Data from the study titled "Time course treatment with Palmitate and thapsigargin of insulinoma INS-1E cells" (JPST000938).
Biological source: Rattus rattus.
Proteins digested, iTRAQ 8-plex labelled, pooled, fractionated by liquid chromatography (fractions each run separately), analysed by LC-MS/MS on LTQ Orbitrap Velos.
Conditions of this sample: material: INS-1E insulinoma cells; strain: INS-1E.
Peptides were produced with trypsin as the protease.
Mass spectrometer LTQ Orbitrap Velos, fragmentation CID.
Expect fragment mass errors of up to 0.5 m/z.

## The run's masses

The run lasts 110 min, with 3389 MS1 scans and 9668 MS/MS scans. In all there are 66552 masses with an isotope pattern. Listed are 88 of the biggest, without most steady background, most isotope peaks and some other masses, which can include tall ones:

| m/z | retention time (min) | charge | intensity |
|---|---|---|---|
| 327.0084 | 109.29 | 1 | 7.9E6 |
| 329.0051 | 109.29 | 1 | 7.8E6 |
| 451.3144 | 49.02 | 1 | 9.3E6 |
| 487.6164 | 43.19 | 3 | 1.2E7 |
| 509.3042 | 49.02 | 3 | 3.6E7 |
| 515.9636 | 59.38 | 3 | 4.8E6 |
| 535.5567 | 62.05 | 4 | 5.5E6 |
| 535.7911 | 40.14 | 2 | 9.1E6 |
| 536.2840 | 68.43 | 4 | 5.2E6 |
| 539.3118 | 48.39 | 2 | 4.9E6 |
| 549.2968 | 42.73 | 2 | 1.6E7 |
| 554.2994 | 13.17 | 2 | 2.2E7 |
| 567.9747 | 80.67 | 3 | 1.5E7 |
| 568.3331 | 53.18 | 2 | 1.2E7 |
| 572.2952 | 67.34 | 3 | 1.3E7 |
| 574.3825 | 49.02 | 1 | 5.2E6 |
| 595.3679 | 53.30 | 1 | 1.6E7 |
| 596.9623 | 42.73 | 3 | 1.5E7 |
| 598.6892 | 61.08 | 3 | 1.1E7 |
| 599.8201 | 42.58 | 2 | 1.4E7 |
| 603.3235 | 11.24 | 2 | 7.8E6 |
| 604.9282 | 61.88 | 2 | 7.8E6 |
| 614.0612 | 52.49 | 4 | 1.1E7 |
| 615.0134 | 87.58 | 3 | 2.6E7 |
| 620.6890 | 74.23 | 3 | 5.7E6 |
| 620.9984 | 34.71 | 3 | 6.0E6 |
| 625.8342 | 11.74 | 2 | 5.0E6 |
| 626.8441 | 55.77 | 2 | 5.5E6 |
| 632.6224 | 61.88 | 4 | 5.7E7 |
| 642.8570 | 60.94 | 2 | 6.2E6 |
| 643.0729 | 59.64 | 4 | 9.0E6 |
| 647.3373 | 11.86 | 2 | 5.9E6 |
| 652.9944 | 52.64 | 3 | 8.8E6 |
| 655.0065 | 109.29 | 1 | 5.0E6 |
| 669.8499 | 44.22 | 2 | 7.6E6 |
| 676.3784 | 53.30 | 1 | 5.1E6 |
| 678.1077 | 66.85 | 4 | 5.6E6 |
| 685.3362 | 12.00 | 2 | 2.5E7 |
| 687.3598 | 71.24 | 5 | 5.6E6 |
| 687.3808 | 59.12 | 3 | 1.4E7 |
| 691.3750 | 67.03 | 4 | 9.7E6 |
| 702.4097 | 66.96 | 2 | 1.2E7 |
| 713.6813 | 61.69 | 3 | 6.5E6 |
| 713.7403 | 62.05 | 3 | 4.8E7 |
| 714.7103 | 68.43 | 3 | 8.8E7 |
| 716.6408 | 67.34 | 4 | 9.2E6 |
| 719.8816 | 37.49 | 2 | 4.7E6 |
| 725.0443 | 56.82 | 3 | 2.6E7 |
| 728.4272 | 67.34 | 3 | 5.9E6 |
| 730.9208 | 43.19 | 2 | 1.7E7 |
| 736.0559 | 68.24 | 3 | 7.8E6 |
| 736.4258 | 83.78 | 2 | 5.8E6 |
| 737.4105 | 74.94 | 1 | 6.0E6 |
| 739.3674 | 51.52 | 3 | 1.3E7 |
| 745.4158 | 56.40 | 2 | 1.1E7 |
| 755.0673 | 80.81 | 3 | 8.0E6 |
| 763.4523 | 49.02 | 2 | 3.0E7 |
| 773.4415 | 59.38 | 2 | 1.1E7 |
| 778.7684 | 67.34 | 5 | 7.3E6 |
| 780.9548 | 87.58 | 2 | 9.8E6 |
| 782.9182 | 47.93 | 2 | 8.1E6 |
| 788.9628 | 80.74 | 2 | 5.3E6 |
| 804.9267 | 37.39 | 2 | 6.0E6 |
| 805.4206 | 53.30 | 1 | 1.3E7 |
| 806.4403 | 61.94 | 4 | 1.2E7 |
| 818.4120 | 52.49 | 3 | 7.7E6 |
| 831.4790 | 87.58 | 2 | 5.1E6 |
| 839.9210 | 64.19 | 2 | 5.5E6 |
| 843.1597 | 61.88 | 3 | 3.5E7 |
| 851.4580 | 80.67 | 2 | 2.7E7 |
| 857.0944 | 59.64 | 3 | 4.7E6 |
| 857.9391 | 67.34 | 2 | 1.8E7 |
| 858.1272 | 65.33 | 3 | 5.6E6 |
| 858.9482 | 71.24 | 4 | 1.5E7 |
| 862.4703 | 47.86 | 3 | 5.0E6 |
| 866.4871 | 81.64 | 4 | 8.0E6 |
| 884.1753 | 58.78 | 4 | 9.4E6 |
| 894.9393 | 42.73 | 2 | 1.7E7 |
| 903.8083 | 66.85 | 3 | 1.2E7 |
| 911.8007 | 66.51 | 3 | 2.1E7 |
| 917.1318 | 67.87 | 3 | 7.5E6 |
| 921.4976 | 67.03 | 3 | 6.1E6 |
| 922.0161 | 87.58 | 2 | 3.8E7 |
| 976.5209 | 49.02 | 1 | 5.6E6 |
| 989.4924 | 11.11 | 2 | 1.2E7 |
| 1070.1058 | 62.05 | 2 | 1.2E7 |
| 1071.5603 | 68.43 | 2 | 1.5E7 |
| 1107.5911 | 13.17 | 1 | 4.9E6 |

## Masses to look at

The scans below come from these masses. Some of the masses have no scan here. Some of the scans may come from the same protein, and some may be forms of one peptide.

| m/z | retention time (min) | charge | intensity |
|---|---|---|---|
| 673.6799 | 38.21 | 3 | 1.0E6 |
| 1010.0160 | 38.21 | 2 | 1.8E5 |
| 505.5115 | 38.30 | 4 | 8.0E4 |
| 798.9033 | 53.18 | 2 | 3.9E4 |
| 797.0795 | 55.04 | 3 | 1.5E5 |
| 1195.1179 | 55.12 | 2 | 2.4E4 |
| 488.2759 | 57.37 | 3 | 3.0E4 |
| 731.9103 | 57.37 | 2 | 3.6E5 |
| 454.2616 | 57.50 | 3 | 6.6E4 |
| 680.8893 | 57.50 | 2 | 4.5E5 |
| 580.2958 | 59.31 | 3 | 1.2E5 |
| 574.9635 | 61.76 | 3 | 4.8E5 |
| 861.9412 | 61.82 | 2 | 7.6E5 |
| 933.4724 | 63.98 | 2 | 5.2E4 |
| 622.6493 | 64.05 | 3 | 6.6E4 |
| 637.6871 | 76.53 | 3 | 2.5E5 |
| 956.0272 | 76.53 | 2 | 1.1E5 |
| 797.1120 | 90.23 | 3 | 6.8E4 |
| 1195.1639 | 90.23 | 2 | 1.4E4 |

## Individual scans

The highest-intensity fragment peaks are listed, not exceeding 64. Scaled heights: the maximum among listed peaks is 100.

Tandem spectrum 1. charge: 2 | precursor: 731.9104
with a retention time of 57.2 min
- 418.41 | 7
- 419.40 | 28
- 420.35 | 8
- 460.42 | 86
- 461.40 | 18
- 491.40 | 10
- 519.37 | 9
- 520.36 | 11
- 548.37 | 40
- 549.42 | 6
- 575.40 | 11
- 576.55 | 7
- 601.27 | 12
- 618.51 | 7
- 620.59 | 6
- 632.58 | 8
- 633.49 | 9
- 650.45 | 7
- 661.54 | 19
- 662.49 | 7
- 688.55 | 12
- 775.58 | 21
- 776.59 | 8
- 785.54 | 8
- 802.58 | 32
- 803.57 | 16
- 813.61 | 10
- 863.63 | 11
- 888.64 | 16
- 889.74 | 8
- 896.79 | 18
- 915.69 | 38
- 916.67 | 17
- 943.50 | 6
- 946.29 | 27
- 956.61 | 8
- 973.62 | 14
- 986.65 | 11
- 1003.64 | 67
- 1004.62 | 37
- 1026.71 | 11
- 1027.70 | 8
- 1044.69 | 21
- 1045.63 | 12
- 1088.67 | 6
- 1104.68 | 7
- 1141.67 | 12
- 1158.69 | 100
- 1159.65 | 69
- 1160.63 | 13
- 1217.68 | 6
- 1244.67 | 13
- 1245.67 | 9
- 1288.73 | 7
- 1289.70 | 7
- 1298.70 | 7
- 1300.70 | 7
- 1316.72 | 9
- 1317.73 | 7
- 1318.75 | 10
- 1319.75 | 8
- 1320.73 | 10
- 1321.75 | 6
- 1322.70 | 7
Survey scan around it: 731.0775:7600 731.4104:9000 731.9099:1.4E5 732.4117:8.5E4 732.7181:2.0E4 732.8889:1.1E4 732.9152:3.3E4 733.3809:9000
Call: (+304.21)-NEINIDTLAR (99%)
Explained peaks: b1 at 419.40; b1 isotope at 420.35; y4 at 460.42; y4 isotope at 461.40; a2 at 520.36; b2 at 548.37; b2 isotope at 549.42; y5 at 575.40; a3 at 633.49; b3 at 661.54; b3 isotope at 662.49; y6 at 688.55; b4 at 775.58; b4 isotope at 776.59; y7-NH3 at 785.54; y7 at 802.58; y7 isotope at 803.57; b5 at 888.64; b5 isotope at 889.74; y8 at 915.69; y8 isotope at 916.67; b6-NH3 at 986.65; b6 at 1003.64; b6 isotope at 1004.62; y9-H2O at 1026.71; y9 at 1044.69; y9 isotope at 1045.63; b7 at 1104.68; b8 at 1217.68; b9 at 1288.73

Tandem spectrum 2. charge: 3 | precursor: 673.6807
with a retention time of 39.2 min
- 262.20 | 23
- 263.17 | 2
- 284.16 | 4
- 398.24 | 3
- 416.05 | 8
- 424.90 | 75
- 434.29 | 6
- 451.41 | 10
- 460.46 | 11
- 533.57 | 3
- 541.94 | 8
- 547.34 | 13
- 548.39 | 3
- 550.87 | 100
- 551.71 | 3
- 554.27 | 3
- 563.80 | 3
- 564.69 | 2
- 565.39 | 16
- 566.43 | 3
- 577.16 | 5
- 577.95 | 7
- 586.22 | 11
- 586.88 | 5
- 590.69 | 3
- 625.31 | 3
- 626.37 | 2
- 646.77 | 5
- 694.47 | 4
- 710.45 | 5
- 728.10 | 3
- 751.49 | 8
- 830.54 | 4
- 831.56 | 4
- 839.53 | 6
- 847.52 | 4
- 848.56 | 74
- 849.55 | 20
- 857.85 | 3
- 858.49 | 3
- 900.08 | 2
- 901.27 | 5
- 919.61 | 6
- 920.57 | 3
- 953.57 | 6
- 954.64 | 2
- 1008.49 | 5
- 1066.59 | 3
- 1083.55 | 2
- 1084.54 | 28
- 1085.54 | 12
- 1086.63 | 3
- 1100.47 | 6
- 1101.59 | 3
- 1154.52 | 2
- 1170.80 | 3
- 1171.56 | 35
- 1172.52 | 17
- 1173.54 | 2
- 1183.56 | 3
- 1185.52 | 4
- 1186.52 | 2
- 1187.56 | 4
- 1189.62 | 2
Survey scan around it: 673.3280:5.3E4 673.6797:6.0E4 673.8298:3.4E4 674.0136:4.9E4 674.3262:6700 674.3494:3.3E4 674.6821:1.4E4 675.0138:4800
Call: (+304.21)-EIYENM(+15.99)APGENK(+304.21) (99%)
Explained peaks: y5++ at 424.90; b1 at 434.29; y1 at 451.41; y6++ at 460.46; b2 at 547.34; b6++ at 550.87; y2 at 565.39; y2 isotope at 566.43; b7++ at 586.22; y3 at 694.47; b3 at 710.45; y4 at 751.49; y5-H2O at 830.54; b4 at 839.53; y5 at 848.56; y5 isotope at 849.55; y6 at 919.61; y6 isotope at 920.57; b5 at 953.57; b5 isotope at 954.64; y7 at 1066.59; b6-NH3 at 1083.55; b7 at 1171.56; b7 isotope at 1172.52

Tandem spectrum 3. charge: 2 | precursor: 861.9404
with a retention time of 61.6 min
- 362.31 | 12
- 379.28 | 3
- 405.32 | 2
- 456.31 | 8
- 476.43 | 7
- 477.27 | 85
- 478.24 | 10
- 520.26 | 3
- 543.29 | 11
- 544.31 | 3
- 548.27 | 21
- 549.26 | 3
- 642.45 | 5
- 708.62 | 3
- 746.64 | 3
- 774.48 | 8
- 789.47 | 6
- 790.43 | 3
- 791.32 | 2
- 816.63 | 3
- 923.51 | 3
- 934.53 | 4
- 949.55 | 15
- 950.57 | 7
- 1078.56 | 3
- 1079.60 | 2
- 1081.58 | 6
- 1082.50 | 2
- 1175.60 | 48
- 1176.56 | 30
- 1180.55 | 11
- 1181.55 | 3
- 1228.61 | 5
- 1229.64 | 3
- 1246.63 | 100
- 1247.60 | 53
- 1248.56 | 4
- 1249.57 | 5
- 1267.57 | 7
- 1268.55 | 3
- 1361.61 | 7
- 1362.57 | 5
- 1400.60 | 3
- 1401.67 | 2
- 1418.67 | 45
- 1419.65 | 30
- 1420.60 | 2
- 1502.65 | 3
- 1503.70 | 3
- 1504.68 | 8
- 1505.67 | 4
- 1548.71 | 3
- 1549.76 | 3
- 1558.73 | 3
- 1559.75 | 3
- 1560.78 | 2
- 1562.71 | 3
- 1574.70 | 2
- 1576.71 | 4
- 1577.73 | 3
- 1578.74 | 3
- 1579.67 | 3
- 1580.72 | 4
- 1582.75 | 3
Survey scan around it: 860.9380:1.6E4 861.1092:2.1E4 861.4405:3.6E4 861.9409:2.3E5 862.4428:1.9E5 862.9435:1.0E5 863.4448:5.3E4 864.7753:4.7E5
Call: (+304.21)-GDAPEC(+57.02)FVSPLAR (99%)
Explained peaks: b1 at 362.31; y4 at 456.31; b2 at 477.27; b2 isotope at 478.24; a3 at 520.26; y5 at 543.29; y5 isotope at 544.31; b3 at 548.27; b3 isotope at 549.26; y6 at 642.45; b5 at 774.48; y7 at 789.47; y7 isotope at 790.43; b6 at 934.53; y8 at 949.55; y8 isotope at 950.57; y9 at 1078.56; y9 isotope at 1079.60; b7 at 1081.58; b7 isotope at 1082.50; y10 at 1175.60; y10 isotope at 1176.56; b8 at 1180.55; b8 isotope at 1181.55; y11-H2O at 1228.61; y11 at 1246.63; y11 isotope at 1247.60; b9-H2O at 1249.57; b9 at 1267.57; b9 isotope at 1268.55; y12 at 1361.61; y12 isotope at 1362.57; b12 at 1548.71; b12 isotope at 1549.76

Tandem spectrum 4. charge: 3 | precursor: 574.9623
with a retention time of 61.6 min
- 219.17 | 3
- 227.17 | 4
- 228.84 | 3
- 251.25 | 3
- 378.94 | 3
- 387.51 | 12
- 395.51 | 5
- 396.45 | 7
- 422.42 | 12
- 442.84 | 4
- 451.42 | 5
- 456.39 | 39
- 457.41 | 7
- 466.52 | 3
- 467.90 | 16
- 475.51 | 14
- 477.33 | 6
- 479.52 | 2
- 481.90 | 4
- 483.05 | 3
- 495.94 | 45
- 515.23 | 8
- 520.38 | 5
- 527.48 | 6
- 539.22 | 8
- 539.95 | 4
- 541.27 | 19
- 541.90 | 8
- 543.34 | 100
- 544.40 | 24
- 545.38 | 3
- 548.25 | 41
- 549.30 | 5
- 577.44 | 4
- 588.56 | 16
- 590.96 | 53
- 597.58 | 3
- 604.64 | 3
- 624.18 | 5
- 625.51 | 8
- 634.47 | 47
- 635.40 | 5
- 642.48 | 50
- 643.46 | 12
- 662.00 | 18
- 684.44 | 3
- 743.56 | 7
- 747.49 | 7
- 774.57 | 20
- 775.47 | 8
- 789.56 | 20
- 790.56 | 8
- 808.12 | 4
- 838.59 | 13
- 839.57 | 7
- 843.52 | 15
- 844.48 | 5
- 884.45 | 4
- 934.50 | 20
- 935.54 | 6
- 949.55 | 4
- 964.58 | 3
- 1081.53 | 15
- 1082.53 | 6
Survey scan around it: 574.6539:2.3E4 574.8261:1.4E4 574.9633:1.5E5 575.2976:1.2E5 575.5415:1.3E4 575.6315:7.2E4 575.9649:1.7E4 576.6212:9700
The same neutral mass as scan 3, at another charge and at about the same time. The peaks in common include that scan's b5, b6, b7, y4, y5, y6, y7 and y8.
Call: (+304.21)-GDAPEC(+57.02)FVSPLAR (99%)
Explained peaks: y4++ at 228.84; y7++ at 395.51; y4 at 456.39; y4 isotope at 457.41; b6++ at 467.90; y8++ at 475.51; b2 at 477.33; a3 at 520.38; y9++ at 539.95; b7++ at 541.27; y5 at 543.34; y5 isotope at 544.40; b3 at 548.25; b3 isotope at 549.30; y10++ at 588.56; b8++ at 590.96; b9-H2O++ or y6-NH3 at 625.51; b9++ at 634.47; y6 at 642.48; y6 isotope at 643.46; b5 at 774.57; b5 isotope at 775.47; y7 at 789.56; y7 isotope at 790.56; b6 at 934.50; b6 isotope at 935.54; y8 at 949.55; b7 at 1081.53; b7 isotope at 1082.53

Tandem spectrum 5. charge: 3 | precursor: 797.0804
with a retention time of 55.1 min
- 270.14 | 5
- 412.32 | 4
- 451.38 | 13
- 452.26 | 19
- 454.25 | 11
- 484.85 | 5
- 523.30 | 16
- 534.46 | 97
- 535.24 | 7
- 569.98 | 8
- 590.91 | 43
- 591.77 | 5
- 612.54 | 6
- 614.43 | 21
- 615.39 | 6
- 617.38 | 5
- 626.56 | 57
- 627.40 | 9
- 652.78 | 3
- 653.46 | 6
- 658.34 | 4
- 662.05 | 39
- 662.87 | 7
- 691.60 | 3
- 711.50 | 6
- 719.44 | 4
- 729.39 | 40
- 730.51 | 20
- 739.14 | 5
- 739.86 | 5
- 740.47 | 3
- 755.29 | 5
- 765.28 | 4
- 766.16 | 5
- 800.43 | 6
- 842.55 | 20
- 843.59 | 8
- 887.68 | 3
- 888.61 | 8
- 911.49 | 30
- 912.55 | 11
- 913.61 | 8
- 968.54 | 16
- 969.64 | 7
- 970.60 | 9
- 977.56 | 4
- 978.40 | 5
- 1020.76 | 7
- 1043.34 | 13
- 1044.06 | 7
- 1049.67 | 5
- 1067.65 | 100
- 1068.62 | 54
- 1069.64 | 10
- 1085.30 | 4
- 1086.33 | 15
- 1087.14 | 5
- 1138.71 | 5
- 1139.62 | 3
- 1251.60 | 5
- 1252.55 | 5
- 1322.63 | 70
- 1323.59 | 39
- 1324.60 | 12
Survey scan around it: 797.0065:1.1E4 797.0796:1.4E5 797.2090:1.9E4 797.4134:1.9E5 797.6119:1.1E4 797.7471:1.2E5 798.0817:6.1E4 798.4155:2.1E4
Call: (+304.21)-M(+15.99)APYQGPDAAPGALDYK(+304.21) (99%)
Explained peaks: y1 at 451.38; b1 at 452.26; b2 at 523.30; y7++ at 534.46; y8++ at 569.98; b8++ at 590.91; y2 at 614.43; y2 isotope at 615.39; b9-H2O++ at 617.38; b9++ at 626.56; b10++ at 662.05; y3 at 729.39; y3 isotope at 730.51; b12++ at 739.14; y12++ at 739.86; y4 at 842.55; y4 isotope at 843.59; b15++ at 888.61; b5 at 911.49; b5 isotope at 912.55; y5 at 913.61; b6 at 968.54; y6 at 970.60; y7-H2O at 1049.67; y7 at 1067.65; y7 isotope at 1068.62; y8 at 1138.71; y8 isotope at 1139.62; b9 at 1251.60; b10 at 1322.63; b10 isotope at 1323.59

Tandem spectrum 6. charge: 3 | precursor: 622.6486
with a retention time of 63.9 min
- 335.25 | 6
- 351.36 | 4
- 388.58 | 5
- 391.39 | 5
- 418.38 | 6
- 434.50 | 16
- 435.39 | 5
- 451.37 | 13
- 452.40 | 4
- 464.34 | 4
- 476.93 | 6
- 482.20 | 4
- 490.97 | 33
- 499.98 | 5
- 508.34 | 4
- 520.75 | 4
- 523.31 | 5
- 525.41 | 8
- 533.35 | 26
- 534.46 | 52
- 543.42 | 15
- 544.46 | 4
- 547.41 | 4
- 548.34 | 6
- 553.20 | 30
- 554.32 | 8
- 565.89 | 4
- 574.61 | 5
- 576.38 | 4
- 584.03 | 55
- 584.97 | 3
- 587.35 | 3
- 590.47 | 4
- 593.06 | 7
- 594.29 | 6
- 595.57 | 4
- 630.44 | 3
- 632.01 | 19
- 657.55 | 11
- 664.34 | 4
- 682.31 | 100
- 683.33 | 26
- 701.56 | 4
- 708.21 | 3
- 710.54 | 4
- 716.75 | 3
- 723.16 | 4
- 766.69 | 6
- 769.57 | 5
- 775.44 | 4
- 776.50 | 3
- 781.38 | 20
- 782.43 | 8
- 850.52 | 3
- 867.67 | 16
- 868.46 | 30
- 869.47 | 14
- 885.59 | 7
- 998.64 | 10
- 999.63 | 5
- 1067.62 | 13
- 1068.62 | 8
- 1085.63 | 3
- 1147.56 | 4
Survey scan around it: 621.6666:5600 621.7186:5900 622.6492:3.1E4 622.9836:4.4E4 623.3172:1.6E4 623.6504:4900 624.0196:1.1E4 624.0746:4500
Call: (+304.21)-IDAPPSISVEW(+31.99)C(+57.02)R (90%)
Explained peaks: y2 at 335.25; b1 at 418.38; b6-H2O++ or y6++ at 434.50; b7-H2O++ or y7++ at 490.97; b7++ at 499.98; b2 at 533.35; b8-H2O++ or y8++ at 534.46; b8++ at 543.42; y3 at 553.20; y3 isotope at 554.32; a3 at 576.38; y10++ at 632.01; b10++ at 657.55; y4-H2O at 664.34; y4 at 682.31; y4 isotope at 683.33; b4 at 701.56; y5 at 781.38; y5 isotope at 782.43; y6 at 868.46; y6 isotope at 869.47; b6 at 885.59; b7 at 998.64; b7 isotope at 999.63; b8-H2O at 1067.62; b8 at 1085.63; y9-H2O at 1147.56

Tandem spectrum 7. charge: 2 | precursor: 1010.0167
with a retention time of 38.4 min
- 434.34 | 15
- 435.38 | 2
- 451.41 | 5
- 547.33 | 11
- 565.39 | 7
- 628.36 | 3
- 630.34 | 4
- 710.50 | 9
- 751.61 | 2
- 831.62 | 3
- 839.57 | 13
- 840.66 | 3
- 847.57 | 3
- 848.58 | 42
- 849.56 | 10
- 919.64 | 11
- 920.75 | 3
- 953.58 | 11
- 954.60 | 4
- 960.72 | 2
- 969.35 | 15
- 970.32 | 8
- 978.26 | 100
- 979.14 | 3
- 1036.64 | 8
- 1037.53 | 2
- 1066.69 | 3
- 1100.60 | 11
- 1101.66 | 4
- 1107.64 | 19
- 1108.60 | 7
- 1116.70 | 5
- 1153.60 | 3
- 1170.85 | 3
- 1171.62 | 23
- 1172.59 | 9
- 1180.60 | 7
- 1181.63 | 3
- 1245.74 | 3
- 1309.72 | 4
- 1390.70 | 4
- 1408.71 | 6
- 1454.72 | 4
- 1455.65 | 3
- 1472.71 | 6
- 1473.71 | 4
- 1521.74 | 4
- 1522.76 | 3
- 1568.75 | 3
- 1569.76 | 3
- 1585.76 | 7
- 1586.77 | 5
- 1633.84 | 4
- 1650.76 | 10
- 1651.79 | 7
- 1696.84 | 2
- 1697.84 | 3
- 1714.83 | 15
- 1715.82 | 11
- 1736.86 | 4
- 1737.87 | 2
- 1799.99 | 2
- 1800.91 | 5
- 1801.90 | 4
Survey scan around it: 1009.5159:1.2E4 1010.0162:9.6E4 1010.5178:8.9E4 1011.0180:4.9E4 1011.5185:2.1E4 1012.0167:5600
Same neutral mass as scan 2, in a different charge state. Recurring here: scan 2's b5, b7, y1, y2, y4, y5, y6 and y7.
Call: (+304.21)-EIYENM(+15.99)APGENK(+304.21) (99%)
Explained peaks: b1 at 434.34; b1 isotope at 435.38; y1 at 451.41; b2 at 547.33; y2 at 565.39; b3 at 710.50; y4 at 751.61; y5-NH3 at 831.62; b4 at 839.57; b4 isotope at 840.66; y5 at 848.58; y5 isotope at 849.56; y6 at 919.64; y6 isotope at 920.75; b5 at 953.58; b5 isotope at 954.60; y7 at 1066.69; b6 at 1100.60; b6 isotope at 1101.66; b7-H2O at 1153.60; b7 at 1171.62; b7 isotope at 1172.59; y8 at 1180.60; y8 isotope at 1181.63; y9 at 1309.72; y10 at 1472.71; y10 isotope at 1473.71; b11 at 1568.75; b11 isotope at 1569.76

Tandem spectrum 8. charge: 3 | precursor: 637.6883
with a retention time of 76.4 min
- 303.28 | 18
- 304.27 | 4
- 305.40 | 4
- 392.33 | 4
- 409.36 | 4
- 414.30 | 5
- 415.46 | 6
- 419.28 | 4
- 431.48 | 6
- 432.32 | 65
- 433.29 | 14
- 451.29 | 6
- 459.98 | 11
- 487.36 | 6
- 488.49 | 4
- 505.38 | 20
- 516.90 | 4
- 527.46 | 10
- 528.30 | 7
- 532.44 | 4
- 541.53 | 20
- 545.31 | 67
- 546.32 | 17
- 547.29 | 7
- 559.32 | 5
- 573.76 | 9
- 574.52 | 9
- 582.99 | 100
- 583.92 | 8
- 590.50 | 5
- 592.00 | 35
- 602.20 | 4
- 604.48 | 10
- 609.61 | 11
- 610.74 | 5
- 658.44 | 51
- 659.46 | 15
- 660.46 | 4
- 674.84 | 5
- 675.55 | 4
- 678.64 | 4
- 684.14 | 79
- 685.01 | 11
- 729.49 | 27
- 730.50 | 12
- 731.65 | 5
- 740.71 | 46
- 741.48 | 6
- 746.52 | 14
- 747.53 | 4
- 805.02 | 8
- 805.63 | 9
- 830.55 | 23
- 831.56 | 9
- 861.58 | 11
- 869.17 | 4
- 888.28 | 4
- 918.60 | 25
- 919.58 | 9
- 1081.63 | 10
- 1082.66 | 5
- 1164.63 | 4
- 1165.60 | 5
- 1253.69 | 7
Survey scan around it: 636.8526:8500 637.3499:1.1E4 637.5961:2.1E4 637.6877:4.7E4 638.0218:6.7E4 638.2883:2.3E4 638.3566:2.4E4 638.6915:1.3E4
Call: (+304.21)-SLIQDGYTALLEQR (99%)
Explained peaks: y2 at 303.28; b1 at 392.33; y3-H2O at 414.30; y3 at 432.32; y3 isotope at 433.29; b6++ at 459.98; b2-H2O at 487.36; b2 at 505.38; y9-H2O++ at 516.90; b7-H2O++ at 532.44; b7++ at 541.53; y4 at 545.31; y4 isotope at 546.32; y10-H2O++ at 574.52; b8-H2O++ at 582.99; a3 at 590.50; b8++ at 592.00; y5 at 658.44; y5 isotope at 659.46; b10++ at 684.14; y6 at 729.49; y6 isotope at 730.50; b11++ at 740.71; b4 at 746.52; b4 isotope at 747.53; b12++ at 805.02; y7 at 830.55; y7 isotope at 831.56; b5 at 861.58; b13++ at 869.17; b6 at 918.60; b6 isotope at 919.58; b7 at 1081.63; b7 isotope at 1082.66; b8-H2O at 1164.63; y10 at 1165.60; b9 at 1253.69

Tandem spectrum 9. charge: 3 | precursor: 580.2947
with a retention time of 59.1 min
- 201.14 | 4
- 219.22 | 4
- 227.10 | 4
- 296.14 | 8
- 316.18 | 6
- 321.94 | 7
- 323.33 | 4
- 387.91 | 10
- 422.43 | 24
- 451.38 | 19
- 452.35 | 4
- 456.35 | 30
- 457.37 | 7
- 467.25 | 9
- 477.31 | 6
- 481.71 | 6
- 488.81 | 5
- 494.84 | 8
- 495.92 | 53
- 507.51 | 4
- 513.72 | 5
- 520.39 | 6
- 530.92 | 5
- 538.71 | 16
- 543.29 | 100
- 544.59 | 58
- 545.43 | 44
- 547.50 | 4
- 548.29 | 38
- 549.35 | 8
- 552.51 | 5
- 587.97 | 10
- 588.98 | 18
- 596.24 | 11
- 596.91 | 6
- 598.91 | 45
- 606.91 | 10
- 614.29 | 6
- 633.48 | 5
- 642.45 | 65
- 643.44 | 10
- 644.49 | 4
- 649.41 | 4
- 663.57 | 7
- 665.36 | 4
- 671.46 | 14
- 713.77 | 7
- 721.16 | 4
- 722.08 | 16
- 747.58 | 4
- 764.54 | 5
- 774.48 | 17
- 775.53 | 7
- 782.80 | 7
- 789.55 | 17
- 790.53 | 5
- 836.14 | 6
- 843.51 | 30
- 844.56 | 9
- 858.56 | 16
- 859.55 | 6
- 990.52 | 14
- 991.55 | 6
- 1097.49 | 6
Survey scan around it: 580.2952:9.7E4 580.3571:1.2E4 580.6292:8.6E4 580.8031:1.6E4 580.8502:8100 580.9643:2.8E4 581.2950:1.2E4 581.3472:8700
Compared with scan 3, the neutral mass is about 16.00 Da heavier. Recurring here: scan 3's b2, b3, y4, y5 and y7. Moved by the same mass: that scan's b7 to 1097.49.
Call: (+304.21)-GDAP(+15.99)EC(+57.02)FVSPLAR (65%); alternatively something unlisted (35%)
Explained peaks: y6++ at 321.94; y4 at 456.35; y4 isotope at 457.37; b2 at 477.31; a3 at 520.39; y5 at 543.29; b3 at 548.29; y10++ at 596.24; b8++ at 598.91; y6 or b9++ at 642.45; b11++ at 747.58; y7 at 789.55; b7 at 1097.49

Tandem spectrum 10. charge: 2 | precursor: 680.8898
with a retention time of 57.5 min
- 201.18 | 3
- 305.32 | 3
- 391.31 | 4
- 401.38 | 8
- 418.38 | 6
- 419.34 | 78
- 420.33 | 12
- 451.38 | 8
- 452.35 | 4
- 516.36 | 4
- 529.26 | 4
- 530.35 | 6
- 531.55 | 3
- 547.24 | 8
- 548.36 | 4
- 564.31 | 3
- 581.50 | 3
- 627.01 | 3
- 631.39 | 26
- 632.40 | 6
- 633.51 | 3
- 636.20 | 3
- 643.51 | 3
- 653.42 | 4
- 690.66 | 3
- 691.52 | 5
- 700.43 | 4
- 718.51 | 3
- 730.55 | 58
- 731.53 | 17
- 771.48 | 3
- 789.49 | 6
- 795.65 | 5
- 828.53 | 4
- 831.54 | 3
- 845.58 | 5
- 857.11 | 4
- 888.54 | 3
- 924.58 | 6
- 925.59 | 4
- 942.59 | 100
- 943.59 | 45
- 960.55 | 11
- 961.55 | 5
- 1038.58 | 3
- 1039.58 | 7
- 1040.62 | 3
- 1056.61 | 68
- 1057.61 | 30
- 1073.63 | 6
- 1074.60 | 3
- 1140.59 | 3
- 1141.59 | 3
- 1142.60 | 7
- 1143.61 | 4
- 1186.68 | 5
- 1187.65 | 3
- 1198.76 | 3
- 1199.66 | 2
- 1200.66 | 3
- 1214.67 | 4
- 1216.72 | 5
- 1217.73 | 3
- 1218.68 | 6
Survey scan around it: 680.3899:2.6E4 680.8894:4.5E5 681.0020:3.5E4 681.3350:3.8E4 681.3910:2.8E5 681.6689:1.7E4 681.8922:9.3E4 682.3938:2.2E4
Call: (+304.21)-NPDSLELIR (99%)
Explained peaks: a1 at 391.31; y3 at 401.38; b1 at 419.34; b1 isotope at 420.33; b2 at 516.36; y4 at 530.35; y4 isotope at 531.55; b3 at 631.39; b3 isotope at 632.40; y5 at 643.51; b4-H2O at 700.43; b4 at 718.51; y6 at 730.55; y6 isotope at 731.53; y7-NH3 at 828.53; b5 at 831.54; y7 at 845.58; y8-H2O at 924.58; y8 at 942.59; y8 isotope at 943.59; b6 at 960.55; b6 isotope at 961.55; b7-NH3 at 1056.61; b7-NH3 isotope at 1057.61; b7 at 1073.63; b7 isotope at 1074.60; b8 at 1186.68; b8 isotope at 1187.65

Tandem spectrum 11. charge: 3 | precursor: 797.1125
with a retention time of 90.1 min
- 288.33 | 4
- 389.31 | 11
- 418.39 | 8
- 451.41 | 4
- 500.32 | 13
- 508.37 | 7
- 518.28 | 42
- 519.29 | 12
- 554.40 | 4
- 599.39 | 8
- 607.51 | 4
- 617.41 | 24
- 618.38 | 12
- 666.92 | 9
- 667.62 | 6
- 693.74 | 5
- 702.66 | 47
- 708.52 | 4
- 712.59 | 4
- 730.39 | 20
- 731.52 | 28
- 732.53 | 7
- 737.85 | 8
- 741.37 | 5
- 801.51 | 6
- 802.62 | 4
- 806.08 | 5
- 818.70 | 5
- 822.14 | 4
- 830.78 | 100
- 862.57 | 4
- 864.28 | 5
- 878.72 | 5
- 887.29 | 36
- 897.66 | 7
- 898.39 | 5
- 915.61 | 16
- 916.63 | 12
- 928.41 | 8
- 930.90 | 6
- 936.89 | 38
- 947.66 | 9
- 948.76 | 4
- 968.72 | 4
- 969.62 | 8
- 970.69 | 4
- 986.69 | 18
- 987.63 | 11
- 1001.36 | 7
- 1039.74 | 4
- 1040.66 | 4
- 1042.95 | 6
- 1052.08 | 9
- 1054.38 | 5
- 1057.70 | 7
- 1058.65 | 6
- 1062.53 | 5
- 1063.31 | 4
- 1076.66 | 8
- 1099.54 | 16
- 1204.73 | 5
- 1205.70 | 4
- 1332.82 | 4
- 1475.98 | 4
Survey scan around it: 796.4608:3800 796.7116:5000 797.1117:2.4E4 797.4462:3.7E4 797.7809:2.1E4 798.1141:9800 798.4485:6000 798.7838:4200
Call: (+304.21)-LSLLSEEQQAANALVETIR (99%)
Explained peaks: y2 at 288.33; y3 at 389.31; b1 at 418.39; y4-H2O at 500.32; y4 at 518.28; y4 isotope at 519.29; y5-H2O at 599.39; y5 at 617.41; b9++ at 666.92; b10++ at 702.66; y6 at 730.39; b4 at 731.52; b4 isotope at 732.53; b11++ at 737.85; y7 at 801.51; b5 at 818.70; b13++ at 830.78; b14++ at 887.29; y8 at 915.61; y8 isotope at 916.63; b15++ at 936.89; b6 at 947.66; b6 isotope at 948.76; y9-NH3 at 969.62; y9-NH3 isotope at 970.69; y9 or y18++ at 986.69; y10-NH3 at 1040.66; y10 at 1057.70; b7 at 1076.66; b18-H2O++ or b18-NH3++ at 1099.54; b8 at 1204.73; b8 isotope at 1205.70; b9 at 1332.82

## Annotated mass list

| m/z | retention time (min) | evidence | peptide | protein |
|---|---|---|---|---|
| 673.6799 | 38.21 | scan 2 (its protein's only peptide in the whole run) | (+304.21)-EIYENM(+15.99)APGENK(+304.21) | Psmd2 (rests on one peptide) |
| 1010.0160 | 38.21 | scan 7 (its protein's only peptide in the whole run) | (+304.21)-EIYENM(+15.99)APGENK(+304.21) | Psmd2 (rests on one peptide) |
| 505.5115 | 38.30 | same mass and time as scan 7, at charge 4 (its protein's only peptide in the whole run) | (+304.21)-EIYENM(+15.99)APGENK(+304.21) | Psmd2 (rests on one peptide) |
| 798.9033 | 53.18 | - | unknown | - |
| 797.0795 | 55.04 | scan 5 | (+304.21)-M(+15.99)APYQGPDAAPGALDYK(+304.21) | Actn4 |
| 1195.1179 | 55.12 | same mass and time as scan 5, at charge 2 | (+304.21)-M(+15.99)APYQGPDAAPGALDYK(+304.21) | Actn4 |
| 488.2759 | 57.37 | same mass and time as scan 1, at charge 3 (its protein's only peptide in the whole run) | (+304.21)-NEINIDTLAR | Emc1 (rests on one peptide) |
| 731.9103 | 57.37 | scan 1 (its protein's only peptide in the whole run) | (+304.21)-NEINIDTLAR | Emc1 (rests on one peptide) |
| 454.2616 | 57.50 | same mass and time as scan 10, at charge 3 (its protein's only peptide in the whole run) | (+304.21)-NPDSLELIR | Asl (rests on one peptide) |
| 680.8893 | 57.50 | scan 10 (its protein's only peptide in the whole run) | (+304.21)-NPDSLELIR | Asl (rests on one peptide) |
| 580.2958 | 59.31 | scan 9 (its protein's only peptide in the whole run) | (+304.21)-GDAP(+15.99)EC(+57.02)FVSPLAR (uncertain) | Mthfd1l, if the peptide is right (rests on one peptide) |
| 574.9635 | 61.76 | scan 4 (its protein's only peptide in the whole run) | (+304.21)-GDAPEC(+57.02)FVSPLAR | Mthfd1l (rests on one peptide) |
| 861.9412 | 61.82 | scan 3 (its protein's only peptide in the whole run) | (+304.21)-GDAPEC(+57.02)FVSPLAR | Mthfd1l (rests on one peptide) |
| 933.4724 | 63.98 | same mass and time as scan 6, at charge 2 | (+304.21)-IDAPPSISVEW(+31.99)C(+57.02)R | RCG23015, isoform CRA_a (A6KRC4) |
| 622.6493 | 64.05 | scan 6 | (+304.21)-IDAPPSISVEW(+31.99)C(+57.02)R | RCG23015, isoform CRA_a (A6KRC4) |
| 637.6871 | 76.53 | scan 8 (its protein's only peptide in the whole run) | (+304.21)-SLIQDGYTALLEQR | Ttc3 (rests on one peptide) |
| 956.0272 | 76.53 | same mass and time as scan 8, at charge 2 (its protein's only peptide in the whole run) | (+304.21)-SLIQDGYTALLEQR | Ttc3 (rests on one peptide) |
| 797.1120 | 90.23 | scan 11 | (+304.21)-LSLLSEEQQAANALVETIR | RCG23015, isoform CRA_a (A6KRC4) |
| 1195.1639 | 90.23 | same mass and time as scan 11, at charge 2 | (+304.21)-LSLLSEEQQAANALVETIR | RCG23015, isoform CRA_a (A6KRC4) |

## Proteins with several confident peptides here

- Scans 6 and 11: 2 peptides of RCG23015, isoform CRA_a (rCG_23015, A6KRC4, Rattus norvegicus). These scans cover residues 872-890 and 963-975 of its 983 residues.